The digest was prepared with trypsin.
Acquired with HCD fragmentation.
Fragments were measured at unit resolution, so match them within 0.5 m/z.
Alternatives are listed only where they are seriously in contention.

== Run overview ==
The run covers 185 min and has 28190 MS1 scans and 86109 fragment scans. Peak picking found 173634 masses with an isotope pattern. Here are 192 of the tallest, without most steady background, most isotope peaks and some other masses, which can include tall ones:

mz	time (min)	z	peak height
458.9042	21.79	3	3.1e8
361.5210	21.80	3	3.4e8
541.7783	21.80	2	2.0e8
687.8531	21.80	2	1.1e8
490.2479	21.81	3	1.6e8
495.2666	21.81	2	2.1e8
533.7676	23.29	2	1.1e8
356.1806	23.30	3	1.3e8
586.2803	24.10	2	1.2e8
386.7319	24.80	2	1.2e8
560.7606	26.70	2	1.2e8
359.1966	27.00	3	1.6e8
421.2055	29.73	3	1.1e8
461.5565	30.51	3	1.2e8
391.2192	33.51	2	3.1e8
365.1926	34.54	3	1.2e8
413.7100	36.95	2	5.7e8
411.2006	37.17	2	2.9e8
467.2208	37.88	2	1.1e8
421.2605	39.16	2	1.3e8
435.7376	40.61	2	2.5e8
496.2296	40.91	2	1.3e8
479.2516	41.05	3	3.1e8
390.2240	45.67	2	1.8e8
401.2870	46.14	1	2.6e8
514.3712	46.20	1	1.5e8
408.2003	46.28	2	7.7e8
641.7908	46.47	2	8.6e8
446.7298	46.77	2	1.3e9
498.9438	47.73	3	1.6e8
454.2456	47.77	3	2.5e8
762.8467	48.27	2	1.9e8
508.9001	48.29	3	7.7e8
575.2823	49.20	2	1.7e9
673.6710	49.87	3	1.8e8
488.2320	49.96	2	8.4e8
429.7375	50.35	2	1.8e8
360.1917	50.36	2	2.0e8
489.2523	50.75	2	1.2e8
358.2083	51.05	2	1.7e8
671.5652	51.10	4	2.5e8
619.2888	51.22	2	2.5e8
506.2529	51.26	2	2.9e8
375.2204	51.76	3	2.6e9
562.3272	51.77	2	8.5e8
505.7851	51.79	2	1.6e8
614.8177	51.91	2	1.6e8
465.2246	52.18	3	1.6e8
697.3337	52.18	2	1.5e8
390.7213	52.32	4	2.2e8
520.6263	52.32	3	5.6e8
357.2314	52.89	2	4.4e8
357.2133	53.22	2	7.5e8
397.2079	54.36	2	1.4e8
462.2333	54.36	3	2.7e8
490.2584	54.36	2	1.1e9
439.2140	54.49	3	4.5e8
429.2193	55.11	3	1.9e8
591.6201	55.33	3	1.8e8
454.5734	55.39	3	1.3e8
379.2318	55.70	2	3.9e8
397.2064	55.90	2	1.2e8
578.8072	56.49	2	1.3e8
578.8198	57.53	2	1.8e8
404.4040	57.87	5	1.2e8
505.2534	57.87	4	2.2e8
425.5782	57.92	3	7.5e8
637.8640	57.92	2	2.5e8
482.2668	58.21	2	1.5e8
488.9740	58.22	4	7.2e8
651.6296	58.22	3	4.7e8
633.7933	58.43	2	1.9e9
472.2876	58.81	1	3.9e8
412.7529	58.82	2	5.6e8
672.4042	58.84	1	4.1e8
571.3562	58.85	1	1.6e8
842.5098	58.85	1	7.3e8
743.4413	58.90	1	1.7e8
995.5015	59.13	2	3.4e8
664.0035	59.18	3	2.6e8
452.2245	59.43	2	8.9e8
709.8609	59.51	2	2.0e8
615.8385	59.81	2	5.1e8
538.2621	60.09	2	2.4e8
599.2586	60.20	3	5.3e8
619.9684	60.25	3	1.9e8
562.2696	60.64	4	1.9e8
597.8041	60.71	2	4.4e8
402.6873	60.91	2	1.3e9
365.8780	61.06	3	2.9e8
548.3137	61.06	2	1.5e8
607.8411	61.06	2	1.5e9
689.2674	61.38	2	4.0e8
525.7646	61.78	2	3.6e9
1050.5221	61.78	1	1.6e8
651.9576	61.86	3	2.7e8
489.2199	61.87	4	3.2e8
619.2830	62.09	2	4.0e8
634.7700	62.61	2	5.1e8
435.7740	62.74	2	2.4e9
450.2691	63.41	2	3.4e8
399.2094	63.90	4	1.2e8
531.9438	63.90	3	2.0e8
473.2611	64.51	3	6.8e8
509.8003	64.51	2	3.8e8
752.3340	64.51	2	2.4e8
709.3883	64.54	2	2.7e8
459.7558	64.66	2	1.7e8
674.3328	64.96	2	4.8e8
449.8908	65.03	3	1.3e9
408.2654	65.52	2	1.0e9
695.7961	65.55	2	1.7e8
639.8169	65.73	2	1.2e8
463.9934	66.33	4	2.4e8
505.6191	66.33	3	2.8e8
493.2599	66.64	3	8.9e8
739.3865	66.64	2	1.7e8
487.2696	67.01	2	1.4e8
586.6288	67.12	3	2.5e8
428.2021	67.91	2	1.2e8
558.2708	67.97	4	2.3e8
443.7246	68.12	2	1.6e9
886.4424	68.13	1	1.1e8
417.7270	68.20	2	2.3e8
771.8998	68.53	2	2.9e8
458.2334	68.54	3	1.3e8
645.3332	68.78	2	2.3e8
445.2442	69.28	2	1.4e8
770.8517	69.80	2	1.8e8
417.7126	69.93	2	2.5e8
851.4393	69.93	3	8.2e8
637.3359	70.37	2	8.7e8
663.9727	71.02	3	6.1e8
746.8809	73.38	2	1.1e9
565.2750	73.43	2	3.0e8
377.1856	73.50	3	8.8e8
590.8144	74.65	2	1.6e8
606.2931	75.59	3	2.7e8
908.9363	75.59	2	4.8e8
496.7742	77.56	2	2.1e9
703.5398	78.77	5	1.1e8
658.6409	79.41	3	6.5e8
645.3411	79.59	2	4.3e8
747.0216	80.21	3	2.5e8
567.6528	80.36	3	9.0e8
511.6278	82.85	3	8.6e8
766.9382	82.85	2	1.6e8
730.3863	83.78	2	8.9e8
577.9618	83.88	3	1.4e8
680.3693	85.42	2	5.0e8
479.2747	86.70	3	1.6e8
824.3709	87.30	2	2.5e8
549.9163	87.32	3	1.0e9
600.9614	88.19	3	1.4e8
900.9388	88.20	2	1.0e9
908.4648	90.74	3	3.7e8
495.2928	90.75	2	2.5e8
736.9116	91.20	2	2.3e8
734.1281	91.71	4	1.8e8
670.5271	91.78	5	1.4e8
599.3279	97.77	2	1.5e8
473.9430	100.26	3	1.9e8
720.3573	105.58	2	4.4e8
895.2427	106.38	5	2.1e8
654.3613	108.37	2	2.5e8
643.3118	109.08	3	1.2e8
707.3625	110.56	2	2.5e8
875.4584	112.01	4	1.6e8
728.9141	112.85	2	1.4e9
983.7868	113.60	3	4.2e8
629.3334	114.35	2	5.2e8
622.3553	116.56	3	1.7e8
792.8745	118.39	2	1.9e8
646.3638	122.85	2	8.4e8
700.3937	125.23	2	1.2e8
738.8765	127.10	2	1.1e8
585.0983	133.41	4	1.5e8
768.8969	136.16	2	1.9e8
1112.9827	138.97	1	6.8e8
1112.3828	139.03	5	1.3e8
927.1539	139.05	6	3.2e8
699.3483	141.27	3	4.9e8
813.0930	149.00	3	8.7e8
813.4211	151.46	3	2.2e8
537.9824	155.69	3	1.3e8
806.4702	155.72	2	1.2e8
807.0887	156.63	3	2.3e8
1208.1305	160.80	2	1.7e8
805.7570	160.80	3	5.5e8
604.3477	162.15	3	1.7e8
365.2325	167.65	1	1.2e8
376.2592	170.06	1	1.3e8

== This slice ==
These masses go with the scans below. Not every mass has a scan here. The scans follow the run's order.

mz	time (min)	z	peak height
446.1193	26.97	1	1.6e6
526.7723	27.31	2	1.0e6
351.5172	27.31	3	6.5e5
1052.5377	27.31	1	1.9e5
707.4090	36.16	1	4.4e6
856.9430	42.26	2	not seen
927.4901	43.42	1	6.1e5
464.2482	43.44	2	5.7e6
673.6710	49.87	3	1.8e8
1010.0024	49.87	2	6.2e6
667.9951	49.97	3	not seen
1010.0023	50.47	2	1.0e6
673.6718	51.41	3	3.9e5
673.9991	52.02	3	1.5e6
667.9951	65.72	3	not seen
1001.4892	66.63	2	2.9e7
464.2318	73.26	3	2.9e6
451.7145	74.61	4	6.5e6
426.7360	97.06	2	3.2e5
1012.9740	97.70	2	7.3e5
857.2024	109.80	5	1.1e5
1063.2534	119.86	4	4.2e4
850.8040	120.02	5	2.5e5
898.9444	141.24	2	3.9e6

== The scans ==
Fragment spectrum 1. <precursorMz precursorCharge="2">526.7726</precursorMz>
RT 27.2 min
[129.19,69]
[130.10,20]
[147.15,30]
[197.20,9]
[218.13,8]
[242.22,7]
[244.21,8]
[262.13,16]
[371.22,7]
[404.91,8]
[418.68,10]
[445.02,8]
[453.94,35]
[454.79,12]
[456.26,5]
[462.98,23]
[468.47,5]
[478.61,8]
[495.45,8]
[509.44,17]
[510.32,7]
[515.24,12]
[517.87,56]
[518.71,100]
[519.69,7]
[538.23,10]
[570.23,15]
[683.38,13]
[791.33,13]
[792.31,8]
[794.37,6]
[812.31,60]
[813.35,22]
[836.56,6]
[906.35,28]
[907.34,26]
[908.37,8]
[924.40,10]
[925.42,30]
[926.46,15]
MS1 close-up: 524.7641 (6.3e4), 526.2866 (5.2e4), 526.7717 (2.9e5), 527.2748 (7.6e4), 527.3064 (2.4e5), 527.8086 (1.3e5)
Candidates, best first:
1. KDRDYLDK - almost certain
Matched peaks: 129.19 is y1-H2O; 147.15 is y1; 262.13 is y2; 453.94 is b7(2+) or y7-H2O(2+); 462.98 is y7(2+); 515.24 is b4; 517.87 is prec-H2O(2+); 518.71 is prec-NH3(2+); 538.23 is y4; 791.33 is b6; 906.35 is b7; 924.40 is y7

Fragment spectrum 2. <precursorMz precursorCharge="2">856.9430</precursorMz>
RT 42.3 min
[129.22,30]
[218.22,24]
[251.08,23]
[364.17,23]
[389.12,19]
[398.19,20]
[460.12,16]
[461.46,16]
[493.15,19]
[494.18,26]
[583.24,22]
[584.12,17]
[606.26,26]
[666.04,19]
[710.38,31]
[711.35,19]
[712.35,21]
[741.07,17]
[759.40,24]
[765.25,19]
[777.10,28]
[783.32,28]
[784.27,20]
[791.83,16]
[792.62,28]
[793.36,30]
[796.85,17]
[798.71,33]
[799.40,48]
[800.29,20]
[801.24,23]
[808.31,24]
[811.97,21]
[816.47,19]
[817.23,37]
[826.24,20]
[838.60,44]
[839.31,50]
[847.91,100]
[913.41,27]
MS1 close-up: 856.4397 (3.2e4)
Candidates, best first:
1. RAAVGQESPGGLEAGNAK isolated at M+1 - almost certain
Matched peaks: 129.22 is a1 or y1-H2O; 218.22 is y2; 389.12 is y4; 398.19 is b4; 460.12 is y5; 583.24 is b6; 712.35 is b7; 759.40 is y8; 799.40 is b8; 800.29 is b8 iso1; 816.47 is y9; 847.91 is prec-H2O(2+); 913.41 is y10

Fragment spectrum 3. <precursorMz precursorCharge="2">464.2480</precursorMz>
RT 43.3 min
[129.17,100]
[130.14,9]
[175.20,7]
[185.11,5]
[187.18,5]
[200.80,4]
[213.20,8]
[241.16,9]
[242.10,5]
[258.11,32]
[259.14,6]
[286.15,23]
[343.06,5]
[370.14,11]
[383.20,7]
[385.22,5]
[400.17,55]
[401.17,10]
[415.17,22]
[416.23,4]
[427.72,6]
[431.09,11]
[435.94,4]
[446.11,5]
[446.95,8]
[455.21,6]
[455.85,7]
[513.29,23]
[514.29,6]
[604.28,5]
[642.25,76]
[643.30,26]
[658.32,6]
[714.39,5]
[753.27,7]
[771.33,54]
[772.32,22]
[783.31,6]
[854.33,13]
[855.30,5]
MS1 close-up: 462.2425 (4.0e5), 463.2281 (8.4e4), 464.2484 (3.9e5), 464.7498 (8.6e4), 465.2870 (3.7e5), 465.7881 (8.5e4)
Candidates, best first:
1. [+57.0215]-VEEIPQR - highly likely
Matched peaks: 129.17 is a1; 175.20 is y1; 258.11 is a2; 286.15 is b2 or y2-NH3; 383.20 is y3-NH3; 400.17 is y3; 401.17 is y3 iso1; 415.17 is b3; 416.23 is b3 iso1; 455.21 is prec-H2O(2+); 513.29 is y4; 514.29 is y4 iso1; 642.25 is y5; 643.30 is y5 iso1; 771.33 is y6; 772.32 is y6 iso1

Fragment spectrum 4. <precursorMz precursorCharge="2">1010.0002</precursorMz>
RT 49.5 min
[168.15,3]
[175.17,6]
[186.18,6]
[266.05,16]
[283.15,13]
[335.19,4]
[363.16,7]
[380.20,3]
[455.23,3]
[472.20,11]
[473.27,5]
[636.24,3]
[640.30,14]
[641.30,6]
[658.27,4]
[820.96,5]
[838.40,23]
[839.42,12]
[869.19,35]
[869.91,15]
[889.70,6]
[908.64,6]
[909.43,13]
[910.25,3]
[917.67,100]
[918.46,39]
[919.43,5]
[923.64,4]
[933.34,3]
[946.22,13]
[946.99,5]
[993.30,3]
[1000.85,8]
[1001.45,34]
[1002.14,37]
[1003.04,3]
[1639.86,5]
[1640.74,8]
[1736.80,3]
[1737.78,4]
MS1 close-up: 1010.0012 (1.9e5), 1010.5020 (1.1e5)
Candidates, best first:
1. QGPPPSEKEC[+57.0215]APTPAPVTR - almost certain
Matched peaks: 168.15 is b2-H2O; 175.17 is y1; 186.18 is b2; 266.05 is b3-NH3; 283.15 is b3; 363.16 is b4-NH3; 380.20 is b4; 472.20 is y4; 473.27 is y4 iso1; 640.30 is y6; 641.30 is y6 iso1; 838.40 is y8; 839.42 is y8 iso1; 869.19 is y16(2+); 909.43 is y9; 910.25 is y9 iso1; 917.67 is y17(2+); 933.34 is b9-NH3; 946.22 is y18(2+); 1000.85 is prec-H2O(2+); 1639.86 is y15; 1736.80 is y16

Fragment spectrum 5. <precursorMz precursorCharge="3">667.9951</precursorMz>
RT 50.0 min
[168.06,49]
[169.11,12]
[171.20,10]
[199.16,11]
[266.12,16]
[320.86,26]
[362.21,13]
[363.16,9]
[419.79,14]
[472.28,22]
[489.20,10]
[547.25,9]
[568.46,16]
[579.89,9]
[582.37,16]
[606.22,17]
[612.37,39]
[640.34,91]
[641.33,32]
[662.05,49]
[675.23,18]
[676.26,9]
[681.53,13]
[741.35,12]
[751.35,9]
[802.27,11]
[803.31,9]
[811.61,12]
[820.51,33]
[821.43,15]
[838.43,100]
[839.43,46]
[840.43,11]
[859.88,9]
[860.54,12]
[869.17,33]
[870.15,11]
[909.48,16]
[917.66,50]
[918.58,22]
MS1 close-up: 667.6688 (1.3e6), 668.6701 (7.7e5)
Against scan 4, this peptide measures about 17.02 Da lighter. Recurring here: that scan's y4, y6, y8, y9, y16(2+) and y17(2+). Moved by the same mass: that scan's b3 to 266.12.
Candidates, best first:
1. [-17.0265]-QGPPPSEKEC[+57.0215]APTPAPVTR - almost certain
Matched peaks: 266.12 is b3; 320.86 is y6(2+); 419.79 is y8(2+); 472.28 is y4; 547.25 is b6 or b10(2+); 579.89 is y16(3+); 612.37 is y17(3+); 640.34 is y6; 641.33 is y6 iso1; 662.05 is prec-H2O(3+); 741.35 is y7; 820.51 is y15(2+); 838.43 is y8; 839.43 is y8 iso1; 859.88 is y16-H2O(2+); 869.17 is y16(2+); 909.48 is y9; 917.66 is y17(2+)

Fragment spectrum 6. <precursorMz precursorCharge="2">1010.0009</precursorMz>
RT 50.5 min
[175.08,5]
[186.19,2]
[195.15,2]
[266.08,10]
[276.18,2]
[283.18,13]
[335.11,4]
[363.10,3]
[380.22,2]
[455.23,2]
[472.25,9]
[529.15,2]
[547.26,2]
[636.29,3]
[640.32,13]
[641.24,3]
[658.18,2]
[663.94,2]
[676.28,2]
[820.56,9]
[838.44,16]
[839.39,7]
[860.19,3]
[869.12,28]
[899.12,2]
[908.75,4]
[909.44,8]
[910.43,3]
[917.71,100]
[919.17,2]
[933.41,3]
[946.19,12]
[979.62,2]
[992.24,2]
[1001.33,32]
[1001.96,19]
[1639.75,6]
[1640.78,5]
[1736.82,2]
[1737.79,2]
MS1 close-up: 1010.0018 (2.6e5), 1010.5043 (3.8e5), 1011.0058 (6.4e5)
The same precursor as scan 4. Shared peaks include that scan's y6, y8, y9, y15, y16, y16(2+), y17(2+) and y18(2+).
Candidates, best first:
1. QGPPPSEKEC[+57.0215]APTPAPVTR - almost certain
Matched peaks: 175.08 is y1; 186.19 is b2; 266.08 is b3-NH3; 276.18 is y2; 283.18 is b3; 363.10 is b4-NH3; 380.22 is b4; 455.23 is y4-NH3; 472.25 is y4; 547.26 is b6-NH3; 640.32 is y6; 641.24 is y6 iso1; 676.28 is b7-NH3; 820.56 is y15(2+); 838.44 is y8; 839.39 is y8 iso1; 869.12 is y16(2+); 909.44 is y9; 910.43 is y9 iso1; 917.71 is y17(2+); 933.41 is b9-NH3; 946.19 is y18(2+); 1001.33 is prec-H2O(2+); 1001.96 is prec-NH3(2+); 1639.75 is y15; 1640.78 is y15 iso1; 1736.82 is y16; 1737.79 is y16 iso1

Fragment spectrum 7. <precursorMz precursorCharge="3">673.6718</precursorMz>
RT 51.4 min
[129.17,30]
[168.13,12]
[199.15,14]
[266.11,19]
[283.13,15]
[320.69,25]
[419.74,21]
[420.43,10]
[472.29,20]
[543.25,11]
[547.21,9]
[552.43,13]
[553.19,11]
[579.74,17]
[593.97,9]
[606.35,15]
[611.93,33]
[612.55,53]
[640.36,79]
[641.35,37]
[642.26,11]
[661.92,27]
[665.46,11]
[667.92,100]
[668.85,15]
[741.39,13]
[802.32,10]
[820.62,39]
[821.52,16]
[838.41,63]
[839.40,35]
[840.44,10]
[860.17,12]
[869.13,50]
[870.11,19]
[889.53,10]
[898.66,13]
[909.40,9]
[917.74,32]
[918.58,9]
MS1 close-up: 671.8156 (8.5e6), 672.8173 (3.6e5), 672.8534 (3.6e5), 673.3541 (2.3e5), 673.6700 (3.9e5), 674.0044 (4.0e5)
Same neutral mass as scan 6, in a different charge state. Shared peaks include scan 6's b3, y4, y6, y8, y15(2+), y16(2+) and y17(2+).
Candidates, best first:
1. QGPPPSEKEC[+57.0215]APTPAPVTR - almost certain
Matched peaks: 168.13 is b2-H2O; 266.11 is b3-NH3; 283.13 is b3; 320.69 is y6(2+); 419.74 is y8(2+); 472.29 is y4; 543.25 is y5; 579.74 is y16(3+); 611.93 is y17(3+); 640.36 is y6; 641.35 is y6 iso1; 667.92 is prec-H2O(3+); 741.39 is y7; 820.62 is y15(2+); 838.41 is y8; 839.40 is y8 iso1; 869.13 is y16(2+); 917.74 is y17(2+)

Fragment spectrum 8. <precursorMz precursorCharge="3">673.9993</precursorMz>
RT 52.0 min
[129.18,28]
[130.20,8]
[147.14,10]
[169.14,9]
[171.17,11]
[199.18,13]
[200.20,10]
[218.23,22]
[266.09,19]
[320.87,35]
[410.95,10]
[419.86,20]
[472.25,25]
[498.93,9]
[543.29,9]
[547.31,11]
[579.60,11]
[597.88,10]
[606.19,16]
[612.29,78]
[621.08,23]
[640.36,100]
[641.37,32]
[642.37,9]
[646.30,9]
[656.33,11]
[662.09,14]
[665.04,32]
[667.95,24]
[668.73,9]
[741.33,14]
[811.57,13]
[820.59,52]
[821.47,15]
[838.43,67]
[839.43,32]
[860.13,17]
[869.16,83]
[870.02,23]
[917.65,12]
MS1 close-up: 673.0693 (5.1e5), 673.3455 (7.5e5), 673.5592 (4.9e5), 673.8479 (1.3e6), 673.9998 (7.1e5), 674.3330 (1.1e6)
Compared with scan 7, this peptide measures about 0.98 Da heavier. Shared peaks include scan 7's y6(2+), y7, y8, y8(2+), y15(2+), y16(2+), y17(2+) and y17(3+).
Candidates, best first:
1. Q[+0.9840]GPPPSEKEC[+57.0215]APTPAPVTR - highly likely
Matched peaks: 266.09 is b3-H2O; 320.87 is y6(2+); 419.86 is y8(2+); 472.25 is y4; 543.29 is y5; 612.29 is y17(3+); 640.36 is y6; 641.37 is y6 iso1; 741.33 is y7; 811.57 is y15-H2O(2+); 820.59 is y15(2+); 838.43 is y8; 839.43 is y8 iso1; 860.13 is y16-H2O(2+); 869.16 is y16(2+); 917.65 is y17(2+)

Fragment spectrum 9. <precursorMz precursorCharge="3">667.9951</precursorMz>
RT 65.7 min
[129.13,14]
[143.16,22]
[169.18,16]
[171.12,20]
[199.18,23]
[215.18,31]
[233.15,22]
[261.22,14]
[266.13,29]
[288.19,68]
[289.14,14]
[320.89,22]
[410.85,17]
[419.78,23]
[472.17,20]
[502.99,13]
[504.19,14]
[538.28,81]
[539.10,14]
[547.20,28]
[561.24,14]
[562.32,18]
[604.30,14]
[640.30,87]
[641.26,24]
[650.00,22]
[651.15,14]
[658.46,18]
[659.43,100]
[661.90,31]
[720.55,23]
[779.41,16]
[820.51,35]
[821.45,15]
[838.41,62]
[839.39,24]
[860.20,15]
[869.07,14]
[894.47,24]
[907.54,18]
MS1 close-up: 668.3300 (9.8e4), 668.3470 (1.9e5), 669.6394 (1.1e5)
The same precursor as scan 5, but 16 min later. Shared peaks include that scan's b3, y4, y6, y6(2+), y8, y8(2+), y15(2+) and y16(2+).
Candidates, best first:
1. [-17.0265]-QGPPPSEKEC[+57.0215]APTPAPVTR - highly likely
Matched peaks: 266.13 is b3; 320.89 is y6(2+); 419.78 is y8(2+); 472.17 is y4; 538.28 is b10-H2O(2+); 547.20 is b6 or b10(2+); 640.30 is y6; 641.26 is y6 iso1; 661.90 is prec-H2O(3+); 820.51 is y15(2+); 838.41 is y8; 839.39 is y8 iso1; 869.07 is y16(2+)

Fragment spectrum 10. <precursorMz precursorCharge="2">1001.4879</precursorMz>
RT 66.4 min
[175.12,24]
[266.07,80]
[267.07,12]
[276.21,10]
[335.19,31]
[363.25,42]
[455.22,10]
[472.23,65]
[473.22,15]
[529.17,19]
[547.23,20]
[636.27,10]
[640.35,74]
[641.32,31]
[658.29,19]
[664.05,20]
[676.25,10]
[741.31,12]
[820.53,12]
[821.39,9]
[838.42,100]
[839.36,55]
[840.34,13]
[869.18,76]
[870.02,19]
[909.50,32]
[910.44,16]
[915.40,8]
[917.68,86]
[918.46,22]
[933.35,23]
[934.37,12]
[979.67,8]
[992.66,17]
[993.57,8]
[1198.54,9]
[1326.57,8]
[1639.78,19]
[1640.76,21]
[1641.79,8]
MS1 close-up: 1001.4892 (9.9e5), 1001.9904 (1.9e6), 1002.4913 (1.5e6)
Same neutral mass as scan 5, in a different charge state, but 16 min later. Shared peaks include that scan's b3, y4, y6, y7, y8, y9, y16(2+) and y17(2+).
Candidates, best first:
1. [-17.0265]-QGPPPSEKEC[+57.0215]APTPAPVTR - almost certain
Matched peaks: 175.12 is y1; 266.07 is b3; 276.21 is y2; 335.19 is a4; 363.25 is b4; 455.22 is y4-NH3 or y9(2+); 472.23 is y4; 473.22 is y4 iso1; 529.17 is b6-H2O; 547.23 is b6; 640.35 is y6; 641.32 is y6 iso1; 658.29 is b7-H2O; 664.05 is y12(2+); 676.25 is b7; 741.31 is y7; 820.53 is y15(2+) or y8-H2O; 838.42 is y8; 839.36 is y8 iso1; 869.18 is y16(2+); 909.50 is y9; 910.44 is y9 iso1; 915.40 is b9-H2O; 917.68 is y17(2+); 933.35 is b9; 934.37 is b9 iso1; 992.66 is prec-H2O(2+); 1198.54 is y11; 1326.57 is y12; 1639.78 is y15; 1640.76 is y15 iso1

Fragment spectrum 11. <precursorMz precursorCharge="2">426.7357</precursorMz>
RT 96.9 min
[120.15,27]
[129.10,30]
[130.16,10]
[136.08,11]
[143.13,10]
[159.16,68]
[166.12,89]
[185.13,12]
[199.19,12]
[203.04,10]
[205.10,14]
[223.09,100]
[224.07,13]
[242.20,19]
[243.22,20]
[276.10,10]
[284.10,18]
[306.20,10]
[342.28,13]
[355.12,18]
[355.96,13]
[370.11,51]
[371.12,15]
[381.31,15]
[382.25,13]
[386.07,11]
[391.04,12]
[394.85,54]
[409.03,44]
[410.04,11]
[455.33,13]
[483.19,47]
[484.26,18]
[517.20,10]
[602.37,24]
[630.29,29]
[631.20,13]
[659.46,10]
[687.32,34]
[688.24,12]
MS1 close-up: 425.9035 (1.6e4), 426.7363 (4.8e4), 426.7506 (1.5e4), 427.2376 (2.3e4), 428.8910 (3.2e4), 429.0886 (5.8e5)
Candidates, best first:
1. KAGLLFGM[+15.9949] - highly likely
Matched peaks: 120.15 is immonium F; 166.12 is y1; 205.10 is y2-H2O; 223.09 is y2; 370.11 is y3 or b4; 483.19 is y4; 484.26 is y4 iso1; 630.29 is b6; 631.20 is b6 iso1; 687.32 is b7; 688.24 is b7 iso1

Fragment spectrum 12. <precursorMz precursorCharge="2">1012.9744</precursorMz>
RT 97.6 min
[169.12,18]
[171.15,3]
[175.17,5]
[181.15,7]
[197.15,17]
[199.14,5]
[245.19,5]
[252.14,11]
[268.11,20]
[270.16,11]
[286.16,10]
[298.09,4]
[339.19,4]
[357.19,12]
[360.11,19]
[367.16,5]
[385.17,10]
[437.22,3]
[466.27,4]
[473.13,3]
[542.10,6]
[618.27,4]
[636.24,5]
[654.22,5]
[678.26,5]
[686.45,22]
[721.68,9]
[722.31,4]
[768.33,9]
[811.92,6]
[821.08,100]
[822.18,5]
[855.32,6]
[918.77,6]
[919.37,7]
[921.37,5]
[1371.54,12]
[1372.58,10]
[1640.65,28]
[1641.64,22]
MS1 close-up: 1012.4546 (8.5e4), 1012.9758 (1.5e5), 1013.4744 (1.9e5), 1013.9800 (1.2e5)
Candidates, best first:
1. STPVPTAPTSAC[+57.0215]SPSFFDR - almost certain
Matched peaks: 171.15 is b2-H2O; 175.17 is y1; 268.11 is b3-H2O; 286.16 is b3; 357.19 is a4; 367.16 is b4-H2O; 385.17 is b4; 437.22 is y3; 636.24 is b7-H2O; 686.45 is y12(2+); 721.68 is y13(2+); 768.33 is y6; 811.92 is y15-H2O(2+); 821.08 is y15(2+); 855.32 is y7; 919.37 is y17(2+); 921.37 is b10-H2O; 1371.54 is y12; 1372.58 is y12 iso1; 1640.65 is y15; 1641.64 is y15 iso1

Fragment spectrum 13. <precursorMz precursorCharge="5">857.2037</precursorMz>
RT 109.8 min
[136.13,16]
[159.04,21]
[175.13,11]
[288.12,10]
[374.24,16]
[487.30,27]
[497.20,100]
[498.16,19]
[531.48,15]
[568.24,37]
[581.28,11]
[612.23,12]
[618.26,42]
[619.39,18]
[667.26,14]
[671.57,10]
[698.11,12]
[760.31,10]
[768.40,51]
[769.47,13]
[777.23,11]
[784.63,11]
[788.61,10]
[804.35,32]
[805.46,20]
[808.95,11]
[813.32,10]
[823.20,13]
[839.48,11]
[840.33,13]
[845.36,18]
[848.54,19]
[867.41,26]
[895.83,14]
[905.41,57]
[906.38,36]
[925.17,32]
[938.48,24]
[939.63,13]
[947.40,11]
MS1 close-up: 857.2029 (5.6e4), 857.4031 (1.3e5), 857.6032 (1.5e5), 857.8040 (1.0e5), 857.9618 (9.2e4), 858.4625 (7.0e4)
Candidates, best first:
1. LRPEDSFM[+15.9949]SVYPM[+15.9949]QTEHHQTPLDYNTQVTWMLAQR - highly likely
Matched peaks: 159.04 is immonium W; 175.13 is y1; 374.24 is y3; 487.30 is y4; 497.20 is b8(2+); 618.26 is y5; 619.39 is y5 iso1; 804.35 is y6; 805.46 is y6 iso1; 813.32 is y13(2+); 845.36 is b7; 905.41 is y7; 906.38 is y7 iso1

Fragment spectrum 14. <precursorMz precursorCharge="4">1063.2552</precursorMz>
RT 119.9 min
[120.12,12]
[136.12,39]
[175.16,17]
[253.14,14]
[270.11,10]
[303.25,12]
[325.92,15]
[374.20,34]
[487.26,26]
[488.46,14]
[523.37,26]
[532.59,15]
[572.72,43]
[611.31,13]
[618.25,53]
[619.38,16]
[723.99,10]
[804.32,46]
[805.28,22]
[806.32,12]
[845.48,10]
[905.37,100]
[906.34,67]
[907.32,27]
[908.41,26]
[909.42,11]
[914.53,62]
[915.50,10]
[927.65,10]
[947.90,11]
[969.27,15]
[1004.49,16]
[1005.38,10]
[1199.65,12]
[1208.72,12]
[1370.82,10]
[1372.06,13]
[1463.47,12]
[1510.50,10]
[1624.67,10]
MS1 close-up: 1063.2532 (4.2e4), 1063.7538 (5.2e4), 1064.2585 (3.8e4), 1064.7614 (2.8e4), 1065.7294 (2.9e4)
Relative to scan 13, this peptide measures about 31.99 Da lighter. Shared peaks include that scan's b7, y1, y3, y4, y5, y6 and y7.
Candidates, best first:
1. LRPEDSFMSVYPMQTEHHQTPLDYNTQVTWMLAQR - almost certain
Matched peaks: 120.12 is immonium F; 136.12 is immonium Y; 175.16 is y1; 253.14 is b2-NH3; 270.11 is b2; 303.25 is y2; 374.20 is y3; 487.26 is y4; 523.37 is b9-H2O(2+); 532.59 is b9(2+); 572.72 is b10-H2O(2+); 611.31 is b5; 618.25 is y5; 619.38 is y5 iso1; 804.32 is y6; 805.28 is y6 iso1; 845.48 is b7; 905.37 is y7; 906.34 is y7 iso1; 914.53 is b23(3+); 969.27 is y16(2+); 1004.49 is y8; 1005.38 is y8 iso1; 1370.82 is b23(2+); 1463.47 is y24(2+)

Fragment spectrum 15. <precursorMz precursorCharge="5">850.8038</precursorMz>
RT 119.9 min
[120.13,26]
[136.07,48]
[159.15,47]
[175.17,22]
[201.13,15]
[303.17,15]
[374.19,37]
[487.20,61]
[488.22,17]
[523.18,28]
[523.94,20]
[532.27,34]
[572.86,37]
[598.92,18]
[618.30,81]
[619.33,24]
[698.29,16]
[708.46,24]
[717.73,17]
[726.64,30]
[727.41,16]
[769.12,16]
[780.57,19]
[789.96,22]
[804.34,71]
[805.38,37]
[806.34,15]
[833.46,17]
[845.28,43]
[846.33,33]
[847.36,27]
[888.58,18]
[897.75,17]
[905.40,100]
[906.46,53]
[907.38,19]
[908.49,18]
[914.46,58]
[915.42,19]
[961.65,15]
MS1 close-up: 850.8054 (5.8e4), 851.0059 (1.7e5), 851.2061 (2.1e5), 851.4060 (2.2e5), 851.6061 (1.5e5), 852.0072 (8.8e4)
The same neutral mass as scan 14, in a different charge state and at about the same time. Shared peaks include scan 14's b7, b9(2+), y2, y3, y4, y5, y6 and y7.
Candidates, best first:
1. LRPEDSFMSVYPMQTEHHQTPLDYNTQVTWMLAQR - highly likely
Matched peaks: 120.13 is immonium F; 136.07 is immonium Y; 159.15 is immonium W; 175.17 is y1 or b3-H2O(2+); 303.17 is y2; 374.19 is y3; 487.20 is y4; 488.22 is y4 iso1; 532.27 is b9(2+); 618.30 is y5; 619.33 is y5 iso1; 698.29 is b6; 780.57 is y19(3+); 804.34 is y6; 805.38 is y6 iso1; 845.28 is b7; 905.40 is y7; 906.46 is y7 iso1

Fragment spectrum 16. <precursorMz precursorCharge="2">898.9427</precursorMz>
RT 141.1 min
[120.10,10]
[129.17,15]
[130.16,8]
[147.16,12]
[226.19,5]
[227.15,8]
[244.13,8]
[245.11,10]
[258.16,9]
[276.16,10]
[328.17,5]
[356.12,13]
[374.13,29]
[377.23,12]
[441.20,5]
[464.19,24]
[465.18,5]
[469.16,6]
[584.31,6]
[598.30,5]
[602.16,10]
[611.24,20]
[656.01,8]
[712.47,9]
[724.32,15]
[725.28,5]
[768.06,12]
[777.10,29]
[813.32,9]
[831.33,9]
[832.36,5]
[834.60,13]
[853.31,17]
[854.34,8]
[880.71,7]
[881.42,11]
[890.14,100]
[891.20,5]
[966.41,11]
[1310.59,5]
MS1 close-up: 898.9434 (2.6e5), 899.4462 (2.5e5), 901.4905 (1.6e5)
Candidates, best first:
1. EDELDKTIELFSTEK - almost certain
Matched peaks: 120.10 is immonium F; 147.16 is y1; 227.15 is b2-H2O; 245.11 is b2; 258.16 is y2-H2O; 276.16 is y2; 356.12 is b3-H2O; 374.13 is b3; 377.23 is y3; 464.19 is y4; 465.18 is y4 iso1; 469.16 is b4-H2O; 584.31 is b5-H2O; 598.30 is y10(2+); 602.16 is b5; 611.24 is y5; 656.01 is y11(2+); 712.47 is y12(2+); 724.32 is y6; 725.28 is y6 iso1; 768.06 is y13-H2O(2+); 777.10 is y13(2+); 813.32 is b7-H2O; 831.33 is b7; 832.36 is b7 iso1; 834.60 is y14(2+); 853.31 is y7; 854.34 is y7 iso1; 890.14 is prec-H2O(2+); 966.41 is y8; 1310.59 is y11

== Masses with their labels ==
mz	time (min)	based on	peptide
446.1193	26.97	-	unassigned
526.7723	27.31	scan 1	KDRDYLDK
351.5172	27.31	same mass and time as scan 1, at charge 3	KDRDYLDK
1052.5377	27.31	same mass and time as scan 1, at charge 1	KDRDYLDK
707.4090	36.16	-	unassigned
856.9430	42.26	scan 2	RAAVGQESPGGLEAGNAK isolated at M+1
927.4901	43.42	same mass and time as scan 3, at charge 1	[+57.0215]-VEEIPQR
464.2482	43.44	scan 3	[+57.0215]-VEEIPQR
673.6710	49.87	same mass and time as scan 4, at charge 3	QGPPPSEKEC[+57.0215]APTPAPVTR
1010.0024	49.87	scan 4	QGPPPSEKEC[+57.0215]APTPAPVTR
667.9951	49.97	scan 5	[-17.0265]-QGPPPSEKEC[+57.0215]APTPAPVTR
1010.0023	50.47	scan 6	QGPPPSEKEC[+57.0215]APTPAPVTR
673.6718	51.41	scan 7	QGPPPSEKEC[+57.0215]APTPAPVTR
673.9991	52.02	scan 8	Q[+0.9840]GPPPSEKEC[+57.0215]APTPAPVTR
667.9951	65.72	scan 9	[-17.0265]-QGPPPSEKEC[+57.0215]APTPAPVTR
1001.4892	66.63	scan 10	[-17.0265]-QGPPPSEKEC[+57.0215]APTPAPVTR
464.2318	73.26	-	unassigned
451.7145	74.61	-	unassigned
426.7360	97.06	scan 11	KAGLLFGM[+15.9949]
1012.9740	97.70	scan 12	STPVPTAPTSAC[+57.0215]SPSFFDR
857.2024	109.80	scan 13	LRPEDSFM[+15.9949]SVYPM[+15.9949]QTEHHQTPLDYNTQVTWMLAQR
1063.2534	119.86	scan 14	LRPEDSFMSVYPMQTEHHQTPLDYNTQVTWMLAQR
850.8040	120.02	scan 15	LRPEDSFMSVYPMQTEHHQTPLDYNTQVTWMLAQR
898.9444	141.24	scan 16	EDELDKTIELFSTEK